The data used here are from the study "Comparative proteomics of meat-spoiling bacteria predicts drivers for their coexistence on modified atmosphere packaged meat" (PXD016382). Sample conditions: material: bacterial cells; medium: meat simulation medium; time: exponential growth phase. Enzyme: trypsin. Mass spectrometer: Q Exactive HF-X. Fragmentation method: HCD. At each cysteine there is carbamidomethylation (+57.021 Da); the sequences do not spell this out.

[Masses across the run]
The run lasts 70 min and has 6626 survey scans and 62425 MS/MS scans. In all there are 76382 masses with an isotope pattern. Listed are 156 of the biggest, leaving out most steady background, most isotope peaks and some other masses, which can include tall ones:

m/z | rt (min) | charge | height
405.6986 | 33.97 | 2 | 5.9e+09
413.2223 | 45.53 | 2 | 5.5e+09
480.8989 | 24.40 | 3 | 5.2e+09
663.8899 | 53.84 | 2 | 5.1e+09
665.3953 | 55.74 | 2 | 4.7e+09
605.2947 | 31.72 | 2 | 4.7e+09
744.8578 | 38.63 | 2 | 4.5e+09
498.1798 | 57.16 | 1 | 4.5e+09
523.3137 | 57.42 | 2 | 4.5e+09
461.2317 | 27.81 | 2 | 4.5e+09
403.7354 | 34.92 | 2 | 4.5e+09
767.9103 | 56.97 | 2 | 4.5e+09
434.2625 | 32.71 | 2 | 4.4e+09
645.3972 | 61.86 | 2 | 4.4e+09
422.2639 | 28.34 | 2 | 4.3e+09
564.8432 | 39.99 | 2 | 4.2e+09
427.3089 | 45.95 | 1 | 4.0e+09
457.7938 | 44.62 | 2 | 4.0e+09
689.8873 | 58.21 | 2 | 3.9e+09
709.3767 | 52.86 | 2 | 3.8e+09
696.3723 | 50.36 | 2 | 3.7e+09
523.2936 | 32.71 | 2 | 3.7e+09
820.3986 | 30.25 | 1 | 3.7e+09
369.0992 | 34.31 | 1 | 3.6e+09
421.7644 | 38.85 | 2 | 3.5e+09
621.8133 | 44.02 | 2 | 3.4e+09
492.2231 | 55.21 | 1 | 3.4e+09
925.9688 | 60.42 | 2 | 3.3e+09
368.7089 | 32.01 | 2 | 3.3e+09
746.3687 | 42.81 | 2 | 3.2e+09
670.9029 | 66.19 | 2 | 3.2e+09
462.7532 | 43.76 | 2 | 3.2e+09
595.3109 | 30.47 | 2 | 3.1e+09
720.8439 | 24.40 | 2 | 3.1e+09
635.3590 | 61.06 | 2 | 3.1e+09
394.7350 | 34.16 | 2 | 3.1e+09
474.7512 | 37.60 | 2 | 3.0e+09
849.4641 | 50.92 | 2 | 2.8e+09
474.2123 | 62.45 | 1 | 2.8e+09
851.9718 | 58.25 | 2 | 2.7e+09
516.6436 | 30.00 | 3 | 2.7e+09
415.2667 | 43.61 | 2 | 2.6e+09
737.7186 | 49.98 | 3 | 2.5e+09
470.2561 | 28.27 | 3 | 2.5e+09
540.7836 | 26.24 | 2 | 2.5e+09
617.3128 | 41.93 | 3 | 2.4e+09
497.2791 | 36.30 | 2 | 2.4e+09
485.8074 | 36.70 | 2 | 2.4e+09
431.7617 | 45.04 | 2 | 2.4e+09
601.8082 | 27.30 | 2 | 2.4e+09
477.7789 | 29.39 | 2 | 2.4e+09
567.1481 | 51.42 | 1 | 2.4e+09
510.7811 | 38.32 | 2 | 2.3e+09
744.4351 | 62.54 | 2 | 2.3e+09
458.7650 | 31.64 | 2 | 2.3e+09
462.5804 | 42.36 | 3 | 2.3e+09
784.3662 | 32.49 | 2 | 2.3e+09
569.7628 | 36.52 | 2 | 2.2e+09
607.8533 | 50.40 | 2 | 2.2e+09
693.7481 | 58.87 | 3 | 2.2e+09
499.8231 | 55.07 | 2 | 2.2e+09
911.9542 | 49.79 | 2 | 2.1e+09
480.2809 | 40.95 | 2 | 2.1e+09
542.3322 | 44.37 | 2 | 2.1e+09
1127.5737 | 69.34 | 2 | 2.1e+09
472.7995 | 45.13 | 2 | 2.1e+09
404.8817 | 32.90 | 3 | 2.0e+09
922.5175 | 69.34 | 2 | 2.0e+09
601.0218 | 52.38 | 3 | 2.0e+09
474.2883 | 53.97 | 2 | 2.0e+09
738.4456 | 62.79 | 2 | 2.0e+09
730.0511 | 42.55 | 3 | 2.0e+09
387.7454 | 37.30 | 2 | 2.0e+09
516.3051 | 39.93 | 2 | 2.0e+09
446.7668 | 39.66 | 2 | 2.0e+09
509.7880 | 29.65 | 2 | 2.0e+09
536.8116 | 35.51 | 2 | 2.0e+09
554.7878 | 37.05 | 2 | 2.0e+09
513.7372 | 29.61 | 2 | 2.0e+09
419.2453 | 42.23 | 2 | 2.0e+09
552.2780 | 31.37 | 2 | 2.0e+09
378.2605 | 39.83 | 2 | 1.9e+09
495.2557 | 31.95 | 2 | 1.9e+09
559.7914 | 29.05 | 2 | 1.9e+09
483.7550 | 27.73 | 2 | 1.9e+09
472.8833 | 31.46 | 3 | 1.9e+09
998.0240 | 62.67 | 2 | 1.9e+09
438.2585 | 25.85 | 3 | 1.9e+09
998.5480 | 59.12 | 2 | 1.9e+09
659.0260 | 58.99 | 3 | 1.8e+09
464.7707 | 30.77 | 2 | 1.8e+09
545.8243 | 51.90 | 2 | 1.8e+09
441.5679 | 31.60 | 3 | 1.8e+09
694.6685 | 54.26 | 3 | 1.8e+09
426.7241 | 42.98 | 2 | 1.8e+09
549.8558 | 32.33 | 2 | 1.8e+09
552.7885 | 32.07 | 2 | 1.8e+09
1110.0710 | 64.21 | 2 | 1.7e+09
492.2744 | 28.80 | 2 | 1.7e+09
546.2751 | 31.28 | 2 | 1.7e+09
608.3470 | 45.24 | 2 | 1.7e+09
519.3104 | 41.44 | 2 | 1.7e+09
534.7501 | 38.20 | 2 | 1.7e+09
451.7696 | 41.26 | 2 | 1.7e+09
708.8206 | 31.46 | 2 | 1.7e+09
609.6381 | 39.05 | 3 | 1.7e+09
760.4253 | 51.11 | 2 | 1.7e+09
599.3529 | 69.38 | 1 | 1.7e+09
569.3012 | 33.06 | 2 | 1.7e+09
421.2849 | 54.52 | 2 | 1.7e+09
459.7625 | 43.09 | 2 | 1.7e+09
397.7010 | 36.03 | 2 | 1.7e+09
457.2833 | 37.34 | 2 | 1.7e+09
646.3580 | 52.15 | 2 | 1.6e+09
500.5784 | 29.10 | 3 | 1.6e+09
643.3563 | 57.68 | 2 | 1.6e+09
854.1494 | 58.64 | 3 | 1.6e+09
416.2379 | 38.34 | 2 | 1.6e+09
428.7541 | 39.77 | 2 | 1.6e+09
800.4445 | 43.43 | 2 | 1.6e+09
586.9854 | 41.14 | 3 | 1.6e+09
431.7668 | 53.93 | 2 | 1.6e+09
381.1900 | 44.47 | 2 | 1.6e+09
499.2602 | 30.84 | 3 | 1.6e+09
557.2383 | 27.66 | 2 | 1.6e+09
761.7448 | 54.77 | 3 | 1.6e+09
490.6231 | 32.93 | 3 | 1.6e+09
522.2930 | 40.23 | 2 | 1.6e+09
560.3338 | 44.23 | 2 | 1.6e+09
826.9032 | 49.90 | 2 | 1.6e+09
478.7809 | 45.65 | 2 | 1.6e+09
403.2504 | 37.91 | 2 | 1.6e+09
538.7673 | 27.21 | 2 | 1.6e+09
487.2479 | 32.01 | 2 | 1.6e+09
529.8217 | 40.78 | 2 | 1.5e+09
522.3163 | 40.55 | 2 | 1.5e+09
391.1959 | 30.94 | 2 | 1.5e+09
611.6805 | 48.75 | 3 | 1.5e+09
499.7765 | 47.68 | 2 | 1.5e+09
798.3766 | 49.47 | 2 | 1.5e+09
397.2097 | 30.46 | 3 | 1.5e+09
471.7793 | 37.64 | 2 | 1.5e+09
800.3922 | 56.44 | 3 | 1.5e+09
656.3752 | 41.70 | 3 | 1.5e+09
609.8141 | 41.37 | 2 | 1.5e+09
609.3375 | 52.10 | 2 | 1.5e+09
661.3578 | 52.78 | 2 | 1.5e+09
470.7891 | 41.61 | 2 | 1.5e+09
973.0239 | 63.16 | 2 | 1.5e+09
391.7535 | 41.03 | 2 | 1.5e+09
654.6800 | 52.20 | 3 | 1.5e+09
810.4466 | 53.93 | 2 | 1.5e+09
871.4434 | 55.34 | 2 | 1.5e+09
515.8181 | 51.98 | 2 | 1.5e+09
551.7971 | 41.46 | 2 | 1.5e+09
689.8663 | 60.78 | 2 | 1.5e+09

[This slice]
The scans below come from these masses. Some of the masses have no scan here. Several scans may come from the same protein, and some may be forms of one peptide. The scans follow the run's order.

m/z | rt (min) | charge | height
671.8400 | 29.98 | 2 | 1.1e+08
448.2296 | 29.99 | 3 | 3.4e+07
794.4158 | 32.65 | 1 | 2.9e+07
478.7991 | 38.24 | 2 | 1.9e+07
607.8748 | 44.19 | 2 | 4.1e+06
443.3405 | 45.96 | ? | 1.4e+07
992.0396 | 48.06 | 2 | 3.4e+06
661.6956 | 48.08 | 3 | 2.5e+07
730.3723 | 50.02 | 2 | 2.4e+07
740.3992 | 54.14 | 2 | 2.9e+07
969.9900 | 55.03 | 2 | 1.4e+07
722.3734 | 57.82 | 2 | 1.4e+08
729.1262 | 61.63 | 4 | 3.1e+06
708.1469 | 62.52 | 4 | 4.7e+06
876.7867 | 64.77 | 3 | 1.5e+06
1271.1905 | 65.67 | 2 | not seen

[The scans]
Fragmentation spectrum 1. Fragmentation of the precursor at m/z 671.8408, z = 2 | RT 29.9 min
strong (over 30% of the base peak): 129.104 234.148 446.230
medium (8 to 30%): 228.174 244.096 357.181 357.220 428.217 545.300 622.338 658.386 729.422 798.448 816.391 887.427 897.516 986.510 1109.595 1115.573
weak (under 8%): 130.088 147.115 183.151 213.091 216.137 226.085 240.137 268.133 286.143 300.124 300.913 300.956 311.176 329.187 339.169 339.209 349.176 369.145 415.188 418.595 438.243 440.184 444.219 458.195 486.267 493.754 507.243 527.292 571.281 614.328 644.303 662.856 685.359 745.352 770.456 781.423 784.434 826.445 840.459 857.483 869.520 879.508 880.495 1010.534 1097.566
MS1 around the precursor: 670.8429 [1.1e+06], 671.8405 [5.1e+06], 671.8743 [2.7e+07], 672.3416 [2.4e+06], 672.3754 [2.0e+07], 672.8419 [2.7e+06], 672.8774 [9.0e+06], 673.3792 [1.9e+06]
Candidate sequences: {"ENIVAATHCATR": "probable, 90%"}
Fragment annotation:
507.243 y4
644.303 y5
745.352 y6
816.391 y7
887.427 y8
444.219 y8²⁺
493.754 y9²⁺
244.096 b2
357.181 b3
527.292 b5
226.085 b2-H2O
339.169 b3-H2O
438.243 b4-H2O
329.187 a3
Likely co-fragmented peptide: VKEEQAIVPDSK (2+, m/z 671.87): y1 147.115, b2 228.174, y2 234.148, y3 349.176, b3 357.220, y4 446.230, y5 545.300, b5 614.328, y6 658.386, b6 685.359, y7 729.422, b7 798.448, y8 857.483, b8 897.516, b10 1109.595, y10 1115.573

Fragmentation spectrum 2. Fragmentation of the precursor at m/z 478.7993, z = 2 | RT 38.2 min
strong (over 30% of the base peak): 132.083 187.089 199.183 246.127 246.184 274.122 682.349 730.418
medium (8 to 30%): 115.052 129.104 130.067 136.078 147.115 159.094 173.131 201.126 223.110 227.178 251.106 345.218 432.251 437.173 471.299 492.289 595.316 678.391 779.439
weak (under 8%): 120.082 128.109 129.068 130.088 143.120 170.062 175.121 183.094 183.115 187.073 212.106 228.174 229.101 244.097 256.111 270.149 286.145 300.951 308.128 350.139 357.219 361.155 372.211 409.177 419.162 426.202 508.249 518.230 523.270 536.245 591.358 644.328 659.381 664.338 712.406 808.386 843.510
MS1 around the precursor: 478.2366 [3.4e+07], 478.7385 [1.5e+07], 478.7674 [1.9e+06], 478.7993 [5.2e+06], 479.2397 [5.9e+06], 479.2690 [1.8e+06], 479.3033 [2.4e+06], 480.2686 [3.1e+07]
Candidate sequences: {"LIASTPNLK": "confident, 99%"}
Fragment annotation:
147.115 y1
471.299 y4
659.381 y6
730.418 y7
843.510 y8
227.178 b2
129.104 y1-H2O
130.088 y1-NH3
357.219 y3-NH3
712.406 y7-H2O
199.183 a2
Likely co-fragmented peptide: SWSYGEVK (2+, m/z 478.24): y2 246.184, b2 274.122, b3 361.155, y4 432.251, y5 595.316, y6 682.349

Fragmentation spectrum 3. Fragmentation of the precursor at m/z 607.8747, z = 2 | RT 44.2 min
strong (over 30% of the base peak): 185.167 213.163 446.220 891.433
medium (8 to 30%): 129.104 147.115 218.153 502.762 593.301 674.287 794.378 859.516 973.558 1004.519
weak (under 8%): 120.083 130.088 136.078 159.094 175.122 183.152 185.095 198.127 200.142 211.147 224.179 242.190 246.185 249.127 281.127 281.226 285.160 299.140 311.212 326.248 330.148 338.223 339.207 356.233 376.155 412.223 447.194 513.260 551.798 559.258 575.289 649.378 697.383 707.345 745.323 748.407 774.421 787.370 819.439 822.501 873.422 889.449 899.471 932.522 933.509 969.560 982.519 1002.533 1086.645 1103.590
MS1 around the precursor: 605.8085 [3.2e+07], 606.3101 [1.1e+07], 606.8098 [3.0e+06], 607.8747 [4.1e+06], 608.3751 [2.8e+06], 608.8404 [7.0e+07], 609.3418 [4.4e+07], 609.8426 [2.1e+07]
Candidate sequences: {"KLNPIQQFVK": "probable, 90%"}
Fragment annotation:
147.115 y1
246.185 y2
649.378 y5
859.516 y7
973.558 y8
1086.645 y9
242.190 b2
356.233 b3
822.501 b7
969.560 b8
129.104 y1-H2O
130.088 y1-NH3
224.179 b2-H2O
338.223 b3-H2O
339.207 b3-NH3
120.083 imm F
Likely co-fragmented peptide: IVIPSNPYDAK (2+, m/z 608.84): b2 213.163, y2 218.153, b3 326.248, y5 593.301, y6 707.345, y7 794.378, y8 891.433, y9 1004.519, y10 1103.590

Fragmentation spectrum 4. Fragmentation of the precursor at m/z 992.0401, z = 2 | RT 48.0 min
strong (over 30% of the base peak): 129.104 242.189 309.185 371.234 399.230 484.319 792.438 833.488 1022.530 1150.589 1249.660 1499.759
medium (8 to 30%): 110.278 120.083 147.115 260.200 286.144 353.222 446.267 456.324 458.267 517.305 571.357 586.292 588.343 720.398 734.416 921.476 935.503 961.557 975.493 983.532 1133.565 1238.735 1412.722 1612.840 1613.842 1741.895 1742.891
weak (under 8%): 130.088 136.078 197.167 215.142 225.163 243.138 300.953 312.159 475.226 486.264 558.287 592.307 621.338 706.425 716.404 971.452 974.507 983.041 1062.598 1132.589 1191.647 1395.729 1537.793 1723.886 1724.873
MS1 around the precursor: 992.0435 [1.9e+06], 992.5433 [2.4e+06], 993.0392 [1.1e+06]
Candidate sequences: {"LKEISYVQTEGFAAGELK": "confident, 99%"}
Fragment annotation:
147.115 y1
260.200 y2
446.267 y4
517.305 y5
588.343 y6
792.438 y8
921.476 y9
1022.530 y10
1150.589 y11
1249.660 y12
1412.722 y13
1499.759 y14
1612.840 y15
1741.895 y16
935.503 y17²⁺
242.189 b2
371.234 b3
484.319 b4
571.357 b5
734.416 b6
833.488 b7
961.557 b8
1062.598 b9
1191.647 b10
1395.729 b12
1723.886 b16
129.104 y1-H2O
130.088 y1-NH3
1132.589 y11-H2O
1133.565 y11-NH3
1724.873 y16-NH3
225.163 b2-NH3
353.222 b3-H2O
716.404 b6-H2O
456.324 a4
706.425 a6
983.041 prec-H2O²⁺
983.532 prec-NH3²⁺
215.142 int EI-CO
243.138 int EI
458.267 int KEIS
120.083 imm F
136.078 imm Y
1613.842 y15+i
1742.891 y16+i

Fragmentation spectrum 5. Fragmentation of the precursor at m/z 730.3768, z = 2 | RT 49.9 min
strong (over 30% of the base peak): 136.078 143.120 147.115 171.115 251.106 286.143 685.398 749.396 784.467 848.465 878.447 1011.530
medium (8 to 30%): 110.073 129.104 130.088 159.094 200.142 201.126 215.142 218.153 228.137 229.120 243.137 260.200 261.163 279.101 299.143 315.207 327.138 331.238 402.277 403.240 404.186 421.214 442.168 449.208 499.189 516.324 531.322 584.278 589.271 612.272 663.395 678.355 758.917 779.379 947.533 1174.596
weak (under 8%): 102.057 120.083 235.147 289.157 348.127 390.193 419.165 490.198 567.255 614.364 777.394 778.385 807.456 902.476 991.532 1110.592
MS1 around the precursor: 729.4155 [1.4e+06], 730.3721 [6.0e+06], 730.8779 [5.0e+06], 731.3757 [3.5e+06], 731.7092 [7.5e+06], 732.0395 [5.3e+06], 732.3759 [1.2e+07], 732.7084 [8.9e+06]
Candidate sequences: {"GLDYYVAM[Oxidation]EAALK": "probable, 90%"}
Fragment annotation:
147.115 y1
260.200 y2
331.238 y3
402.277 y4
531.322 y5
678.355 y6
749.396 y7
848.465 y8
1011.530 y9
1174.596 y10
171.115 b2
286.143 b3
449.208 b4
612.272 b5
129.104 y1-H2O
130.088 y1-NH3
685.398 y7-CH4SO
784.467 y8-CH4SO
947.533 y9-CH4SO
1110.592 y10-CH4SO
143.120 a2
421.214 a4
584.278 a5
201.126 int LD-CO
229.120 int LD
251.106 int DY-CO
279.101 int DY
299.143 int YY-CO
327.138 int YY
348.127 int AM[Oxidation]E
419.165 int AM[Oxidation]EA
442.168 int DYY
102.057 imm E
136.078 imm Y

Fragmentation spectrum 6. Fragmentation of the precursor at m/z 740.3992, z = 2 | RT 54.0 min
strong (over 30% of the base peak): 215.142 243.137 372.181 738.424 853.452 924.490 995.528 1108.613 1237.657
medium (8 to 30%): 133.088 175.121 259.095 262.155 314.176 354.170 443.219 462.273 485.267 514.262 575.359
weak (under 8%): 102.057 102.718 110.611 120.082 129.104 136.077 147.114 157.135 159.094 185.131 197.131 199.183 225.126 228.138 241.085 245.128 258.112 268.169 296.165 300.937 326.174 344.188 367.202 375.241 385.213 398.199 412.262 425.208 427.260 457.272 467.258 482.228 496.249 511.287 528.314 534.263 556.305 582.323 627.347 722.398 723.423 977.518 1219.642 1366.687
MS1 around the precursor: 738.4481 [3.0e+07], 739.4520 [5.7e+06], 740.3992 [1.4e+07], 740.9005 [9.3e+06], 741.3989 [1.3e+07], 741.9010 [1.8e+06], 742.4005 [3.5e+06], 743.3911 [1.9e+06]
Candidate sequences: {"LEELAADYLSISR": "confident, 99%"}
Fragment annotation:
175.121 y1
262.155 y2
375.241 y3
462.273 y4
575.359 y5
738.424 y6
853.452 y7
924.490 y8
995.528 y9
1108.613 y10
1237.657 y11
243.137 b2
372.181 b3
485.267 b4
556.305 b5
627.347 b6
245.128 y2-NH3
977.518 y9-H2O
1219.642 y11-H2O
225.126 b2-H2O
354.170 b3-H2O
467.258 b4-H2O
215.142 a2
344.188 a3
457.272 a4
157.135 int LA-CO
185.131 int LA
241.085 int EE-H2O
258.112 int AAD
259.095 int EE
296.165 int ELA-H2O
314.176 int ELA
385.213 int ELAA
443.219 int EELA
102.057 imm E
136.077 imm Y

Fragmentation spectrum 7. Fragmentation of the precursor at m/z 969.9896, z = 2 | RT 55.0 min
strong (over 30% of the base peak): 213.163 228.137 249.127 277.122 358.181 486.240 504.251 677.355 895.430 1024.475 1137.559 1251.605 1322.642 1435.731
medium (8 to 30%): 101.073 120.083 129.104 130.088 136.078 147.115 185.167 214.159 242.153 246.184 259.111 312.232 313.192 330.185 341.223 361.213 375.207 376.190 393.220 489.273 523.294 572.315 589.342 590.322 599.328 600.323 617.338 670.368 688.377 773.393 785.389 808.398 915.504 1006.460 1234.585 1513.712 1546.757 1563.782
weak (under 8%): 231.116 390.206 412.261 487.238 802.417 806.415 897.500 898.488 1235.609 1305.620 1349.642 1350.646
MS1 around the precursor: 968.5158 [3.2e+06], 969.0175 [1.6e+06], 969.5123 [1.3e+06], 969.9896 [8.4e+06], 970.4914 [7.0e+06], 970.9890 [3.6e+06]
Candidate sequences: {"EFVQLANIESMSTQDVK": "confident, 99%"}
Fragment annotation:
147.115 y1
246.184 y2
361.213 y3
489.273 y4
590.322 y5
677.355 y6
808.398 y7
895.430 y8
1024.475 y9
1137.559 y10
1251.605 y11
1322.642 y12
1435.731 y13
1563.782 y14
277.122 b2
376.190 b3
504.251 b4
617.338 b5
688.377 b6
802.417 b7
915.504 b8
129.104 y1-H2O
130.088 y1-NH3
572.315 y5-H2O
1006.460 y9-H2O
1234.585 y11-NH3
1305.620 y12-NH3
1546.757 y14-NH3
773.393 y14-H2O²⁺
259.111 b2-H2O
358.181 b3-H2O
486.240 b4-H2O
599.328 b5-H2O
670.368 b6-H2O
785.389 b7-NH3
897.500 b8-H2O
249.127 a2
589.342 a5
214.159 int QL-CO
228.137 int VQ
242.153 int QL
313.192 int QLA
341.223 int VQL
375.207 int FVQ
412.261 int VQLA
101.073 imm Q
120.083 imm F

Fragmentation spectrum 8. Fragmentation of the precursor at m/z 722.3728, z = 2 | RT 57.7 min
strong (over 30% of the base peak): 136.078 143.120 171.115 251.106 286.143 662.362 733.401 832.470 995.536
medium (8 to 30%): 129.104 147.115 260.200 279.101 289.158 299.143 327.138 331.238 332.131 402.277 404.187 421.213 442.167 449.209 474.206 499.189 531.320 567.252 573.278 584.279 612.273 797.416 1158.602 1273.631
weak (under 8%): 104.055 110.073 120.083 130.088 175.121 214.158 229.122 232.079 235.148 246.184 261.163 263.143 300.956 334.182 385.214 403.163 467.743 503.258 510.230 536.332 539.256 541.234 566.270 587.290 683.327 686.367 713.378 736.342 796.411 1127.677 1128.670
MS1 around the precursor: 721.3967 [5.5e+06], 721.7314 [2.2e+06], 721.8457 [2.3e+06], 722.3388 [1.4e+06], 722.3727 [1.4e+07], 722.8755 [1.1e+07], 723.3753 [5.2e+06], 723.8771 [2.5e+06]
Compared with scan 5, the neutral mass is about 16.01 Da lighter. Shared peaks include that scan's b3, b4, b5, y1, y2, y3, y4 and y5. Moved by the same mass: scan 5's y6 to 662.362, y7 to 733.401, y8 to 832.470, y9 to 995.536, y10 to 1158.602.
Candidate sequences: {"GLDYYVAMEAALK": "confident, 99%"}
Fragment annotation:
147.115 y1
260.200 y2
331.238 y3
402.277 y4
531.320 y5
662.362 y6
733.401 y7
832.470 y8
995.536 y9
1158.602 y10
1273.631 y11
171.115 b2
286.143 b3
449.209 b4
612.273 b5
129.104 y1-H2O
130.088 y1-NH3
143.120 a2
421.213 a4
584.279 a5
229.122 int LD
235.148 int YV-CO
251.106 int DY-CO
263.143 int YV
279.101 int DY
299.143 int YY-CO
327.138 int YY
332.131 int AME
334.182 int YVA
385.214 int EAAL
442.167 int DYY
541.234 int DYYV
104.055 imm M
136.078 imm Y

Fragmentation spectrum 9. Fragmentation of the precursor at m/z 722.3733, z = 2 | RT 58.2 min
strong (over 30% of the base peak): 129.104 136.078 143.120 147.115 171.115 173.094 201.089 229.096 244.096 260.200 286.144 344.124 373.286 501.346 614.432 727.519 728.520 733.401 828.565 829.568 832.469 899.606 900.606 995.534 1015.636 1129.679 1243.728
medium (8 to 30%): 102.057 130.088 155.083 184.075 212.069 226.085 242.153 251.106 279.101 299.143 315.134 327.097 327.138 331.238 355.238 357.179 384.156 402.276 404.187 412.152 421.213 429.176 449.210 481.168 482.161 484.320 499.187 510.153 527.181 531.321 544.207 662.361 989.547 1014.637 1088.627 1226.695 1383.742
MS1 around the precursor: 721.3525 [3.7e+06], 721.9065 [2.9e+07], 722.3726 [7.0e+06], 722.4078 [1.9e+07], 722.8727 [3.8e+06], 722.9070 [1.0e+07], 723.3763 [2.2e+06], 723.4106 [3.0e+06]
Same precursor as scan 8 and at about the same time. The peaks in common include that scan's y2, y3, y4, y5, y6, y7, y8 and y9.
Candidate sequences: {"GLDYYVAMEAALK": "confident, 99%"}
Fragment annotation:
147.115 y1
260.200 y2
331.238 y3
402.276 y4
531.321 y5
662.361 y6
733.401 y7
832.469 y8
995.534 y9
171.115 b2
286.144 b3
449.210 b4
129.104 y1-H2O
130.088 y1-NH3
143.120 a2
421.213 a4
102.057 imm E
136.078 imm Y
Likely co-fragmented peptide: AENNDATILQLLK (2+, m/z 721.91): b2 201.089, b3 315.134, y3 373.286, b4 429.176, y4 501.346, b5 544.207, y5 614.432, y6 727.519, y7 828.565, y8 899.606, y9 1014.637

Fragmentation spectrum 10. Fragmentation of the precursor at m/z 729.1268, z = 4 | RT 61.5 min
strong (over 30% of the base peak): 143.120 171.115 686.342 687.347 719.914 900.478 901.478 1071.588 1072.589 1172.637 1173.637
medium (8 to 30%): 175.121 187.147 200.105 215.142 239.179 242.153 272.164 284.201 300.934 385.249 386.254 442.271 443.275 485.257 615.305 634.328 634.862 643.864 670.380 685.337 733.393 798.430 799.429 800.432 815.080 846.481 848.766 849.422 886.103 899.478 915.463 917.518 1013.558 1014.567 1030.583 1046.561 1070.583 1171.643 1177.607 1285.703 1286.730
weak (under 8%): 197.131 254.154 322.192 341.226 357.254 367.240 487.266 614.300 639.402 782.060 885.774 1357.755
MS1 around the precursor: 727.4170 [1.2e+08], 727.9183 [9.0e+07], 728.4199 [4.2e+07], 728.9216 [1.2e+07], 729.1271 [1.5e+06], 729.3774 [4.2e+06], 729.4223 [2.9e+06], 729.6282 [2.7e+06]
Candidate sequences: {"GLAQTVDM[Oxidation]AHEIGIAAAAMEAIVSDKER": "likely, 75%", "GLAQTVDMAHEIGIAAAAM[Oxidation]EAIVSDKER": "unlikely, 10%"}
Fragment annotation, taking the likeliest candidate:
175.121 y1
634.328 y5
733.393 y6
846.481 y7
917.518 y8
1046.561 y9
1177.607 y10
782.060 y22³⁺
815.080 y23³⁺
848.766 y24³⁺
171.115 b2
242.153 b3
687.347 y13-NH3²⁺
143.120 a2
284.201 int IGI

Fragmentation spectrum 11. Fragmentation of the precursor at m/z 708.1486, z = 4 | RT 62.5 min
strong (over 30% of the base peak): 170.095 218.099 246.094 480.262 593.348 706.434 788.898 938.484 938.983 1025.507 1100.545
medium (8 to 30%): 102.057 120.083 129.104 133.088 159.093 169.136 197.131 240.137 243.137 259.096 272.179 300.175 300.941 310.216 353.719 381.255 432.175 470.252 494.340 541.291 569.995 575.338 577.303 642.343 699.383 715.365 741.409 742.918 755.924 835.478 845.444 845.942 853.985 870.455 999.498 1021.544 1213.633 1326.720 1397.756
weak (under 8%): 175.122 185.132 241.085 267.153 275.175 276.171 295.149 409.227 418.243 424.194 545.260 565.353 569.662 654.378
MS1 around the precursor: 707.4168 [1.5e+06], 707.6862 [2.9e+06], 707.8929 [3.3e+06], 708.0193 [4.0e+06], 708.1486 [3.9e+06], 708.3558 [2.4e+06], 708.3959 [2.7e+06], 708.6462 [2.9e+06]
Candidate sequences: {"HGTIALIEEGTPVIAIITEESIAGHTR via the M+1 peak": "confident, 99%"}
Fragment annotation:
175.122 y1
276.171 y2
470.252 y4
541.291 y5
654.378 y6
741.409 y7
870.455 y8
999.498 y9
1100.545 y10
1213.633 y11
1326.720 y12
1397.756 y13
699.383 y13²⁺
755.924 y14²⁺
853.985 y16²⁺
569.662 y16³⁺
409.227 b4
480.262 b5
593.348 b6
706.434 b7
353.719 b7²⁺
835.478 b8
418.243 b8²⁺
1021.544 b10
575.338 b6-H2O
742.918 b15-H2O²⁺
565.353 a6
310.216 int PVI
381.255 int PVIA
494.340 int PVIAI
102.057 imm E
569.995 y16³⁺+i

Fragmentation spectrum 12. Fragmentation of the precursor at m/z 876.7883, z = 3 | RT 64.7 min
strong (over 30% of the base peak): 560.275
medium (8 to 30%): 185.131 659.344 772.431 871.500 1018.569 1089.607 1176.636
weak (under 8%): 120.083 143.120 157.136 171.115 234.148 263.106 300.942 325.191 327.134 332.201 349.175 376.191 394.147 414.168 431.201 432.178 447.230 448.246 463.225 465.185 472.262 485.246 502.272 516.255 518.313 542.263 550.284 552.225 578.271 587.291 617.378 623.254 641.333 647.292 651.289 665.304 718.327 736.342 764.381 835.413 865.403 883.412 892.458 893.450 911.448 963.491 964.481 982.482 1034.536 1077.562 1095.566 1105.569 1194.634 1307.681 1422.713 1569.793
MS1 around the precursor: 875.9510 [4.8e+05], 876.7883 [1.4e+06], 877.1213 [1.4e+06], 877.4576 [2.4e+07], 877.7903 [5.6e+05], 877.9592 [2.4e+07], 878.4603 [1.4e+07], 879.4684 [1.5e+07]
Candidate sequences: {"GLAQTVDM[Oxidation]AHEIGIAAAAMEAIVSDK": "probable, 90%"}
Fragment annotation:
349.175 y3
448.246 y4
892.458 y8
963.491 y9
1034.536 y10
1105.569 y11
171.115 b2
143.120 a2
Likely co-fragmented peptide: ALFDMSAFVLVPGGDSK (2+, m/z 877.46): b2 185.131, y2 234.148, b3 332.201, b4 447.230, y6 560.275, b5 578.271, y7 659.344, b6 665.304, b7 736.342, y8 772.431, y9 871.500, b8 883.412, b9 982.482, y10 1018.569, y11 1089.607, b10 1095.566, y12 1176.636, b11 1194.634, y13 1307.681, y14 1422.713

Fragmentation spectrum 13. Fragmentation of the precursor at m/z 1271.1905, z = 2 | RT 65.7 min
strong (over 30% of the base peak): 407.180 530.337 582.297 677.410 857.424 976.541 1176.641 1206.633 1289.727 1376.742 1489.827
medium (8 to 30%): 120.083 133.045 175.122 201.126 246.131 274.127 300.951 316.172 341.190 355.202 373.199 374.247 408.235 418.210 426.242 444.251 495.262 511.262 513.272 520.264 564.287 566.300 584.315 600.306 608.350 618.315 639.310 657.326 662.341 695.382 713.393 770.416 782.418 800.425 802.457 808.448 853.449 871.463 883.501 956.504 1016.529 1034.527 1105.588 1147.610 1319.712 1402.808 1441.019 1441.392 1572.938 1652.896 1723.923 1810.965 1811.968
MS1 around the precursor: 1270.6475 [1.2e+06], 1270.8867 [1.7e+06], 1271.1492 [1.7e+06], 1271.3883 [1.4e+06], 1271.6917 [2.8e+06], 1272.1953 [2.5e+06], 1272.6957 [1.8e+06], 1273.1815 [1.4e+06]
Candidate sequences: {"SLATASSISAYLGITEPAMFGVNLK": "confident, 99%"}
Fragment annotation:
374.247 y3
530.337 y5
677.410 y6
808.448 y7
976.541 y9
1105.588 y10
1206.633 y11
1319.712 y12
1376.742 y13
1489.827 y14
1652.896 y15
1723.923 y16
1810.965 y17
201.126 b2
444.251 b5
618.315 b7
355.202 b4-H2O
426.242 b5-H2O
513.272 b6-H2O
600.306 b7-H2O
713.393 b8-H2O
800.425 b9-H2O
871.463 b10-H2O
1034.527 b11-H2O
1147.610 b12-H2O
407.180 int AMFG
120.083 imm F
1811.968 y17+i

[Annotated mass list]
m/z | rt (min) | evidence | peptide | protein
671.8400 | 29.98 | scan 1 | ENIVAATHCATR | protein-N(pi)-phosphohistidine--sucrose phosphotransferase (A0AAW9JMA3)
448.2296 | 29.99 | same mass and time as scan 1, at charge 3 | ENIVAATHCATR | protein-N(pi)-phosphohistidine--sucrose phosphotransferase (A0AAW9JMA3)
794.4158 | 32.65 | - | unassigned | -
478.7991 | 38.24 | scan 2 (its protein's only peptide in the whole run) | LIASTPNLK | DUF2087 domain-containing protein (A0AAW9K4S4) (rests on one peptide)
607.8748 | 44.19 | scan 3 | KLNPIQQFVK | protein-N(pi)-phosphohistidine--sucrose phosphotransferase (A0AAW9JMA3)
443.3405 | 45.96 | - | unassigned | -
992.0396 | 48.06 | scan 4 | LKEISYVQTEGFAAGELK | glmS
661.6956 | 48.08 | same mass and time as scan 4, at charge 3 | LKEISYVQTEGFAAGELK | glmS
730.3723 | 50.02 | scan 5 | GLDYYVAM[Oxidation]EAALK | glmS
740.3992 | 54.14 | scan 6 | LEELAADYLSISR | glmS
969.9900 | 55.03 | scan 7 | EFVQLANIESMSTQDVK | protein-N(pi)-phosphohistidine--sucrose phosphotransferase (A0AAW9JMA3)
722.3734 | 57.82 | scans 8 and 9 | GLDYYVAMEAALK | glmS
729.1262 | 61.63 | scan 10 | GLAQTVDM[Oxidation]AHEIGIAAAAMEAIVSDKER (site uncertain) | glmS
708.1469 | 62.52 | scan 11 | HGTIALIEEGTPVIAIITEESIAGHTR via the M+1 peak | glmS
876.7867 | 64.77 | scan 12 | GLAQTVDM[Oxidation]AHEIGIAAAAMEAIVSDK | glmS
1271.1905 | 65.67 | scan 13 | SLATASSISAYLGITEPAMFGVNLK | protein-N(pi)-phosphohistidine--sucrose phosphotransferase (A0AAW9JMA3)

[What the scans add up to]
- Scans 1, 3, 7 and 13: 4 peptides of protein-N(pi)-phosphohistidine--sucrose phosphotransferase (RAK27_02515, A0AAW9JMA3). These scans cover residues 18-29, 76-92, 98-107 and 375-399 of its 478 residues.
- Scans 4, 5, 6, 8, 9, 10, 11 and 12: 6 peptides of Glutamine--fructose-6-phosphate aminotransferase [isomerizing] (glmS, A0AAW9JYT9). These scans cover residues 423-463 and 471-528 of its 602 residues.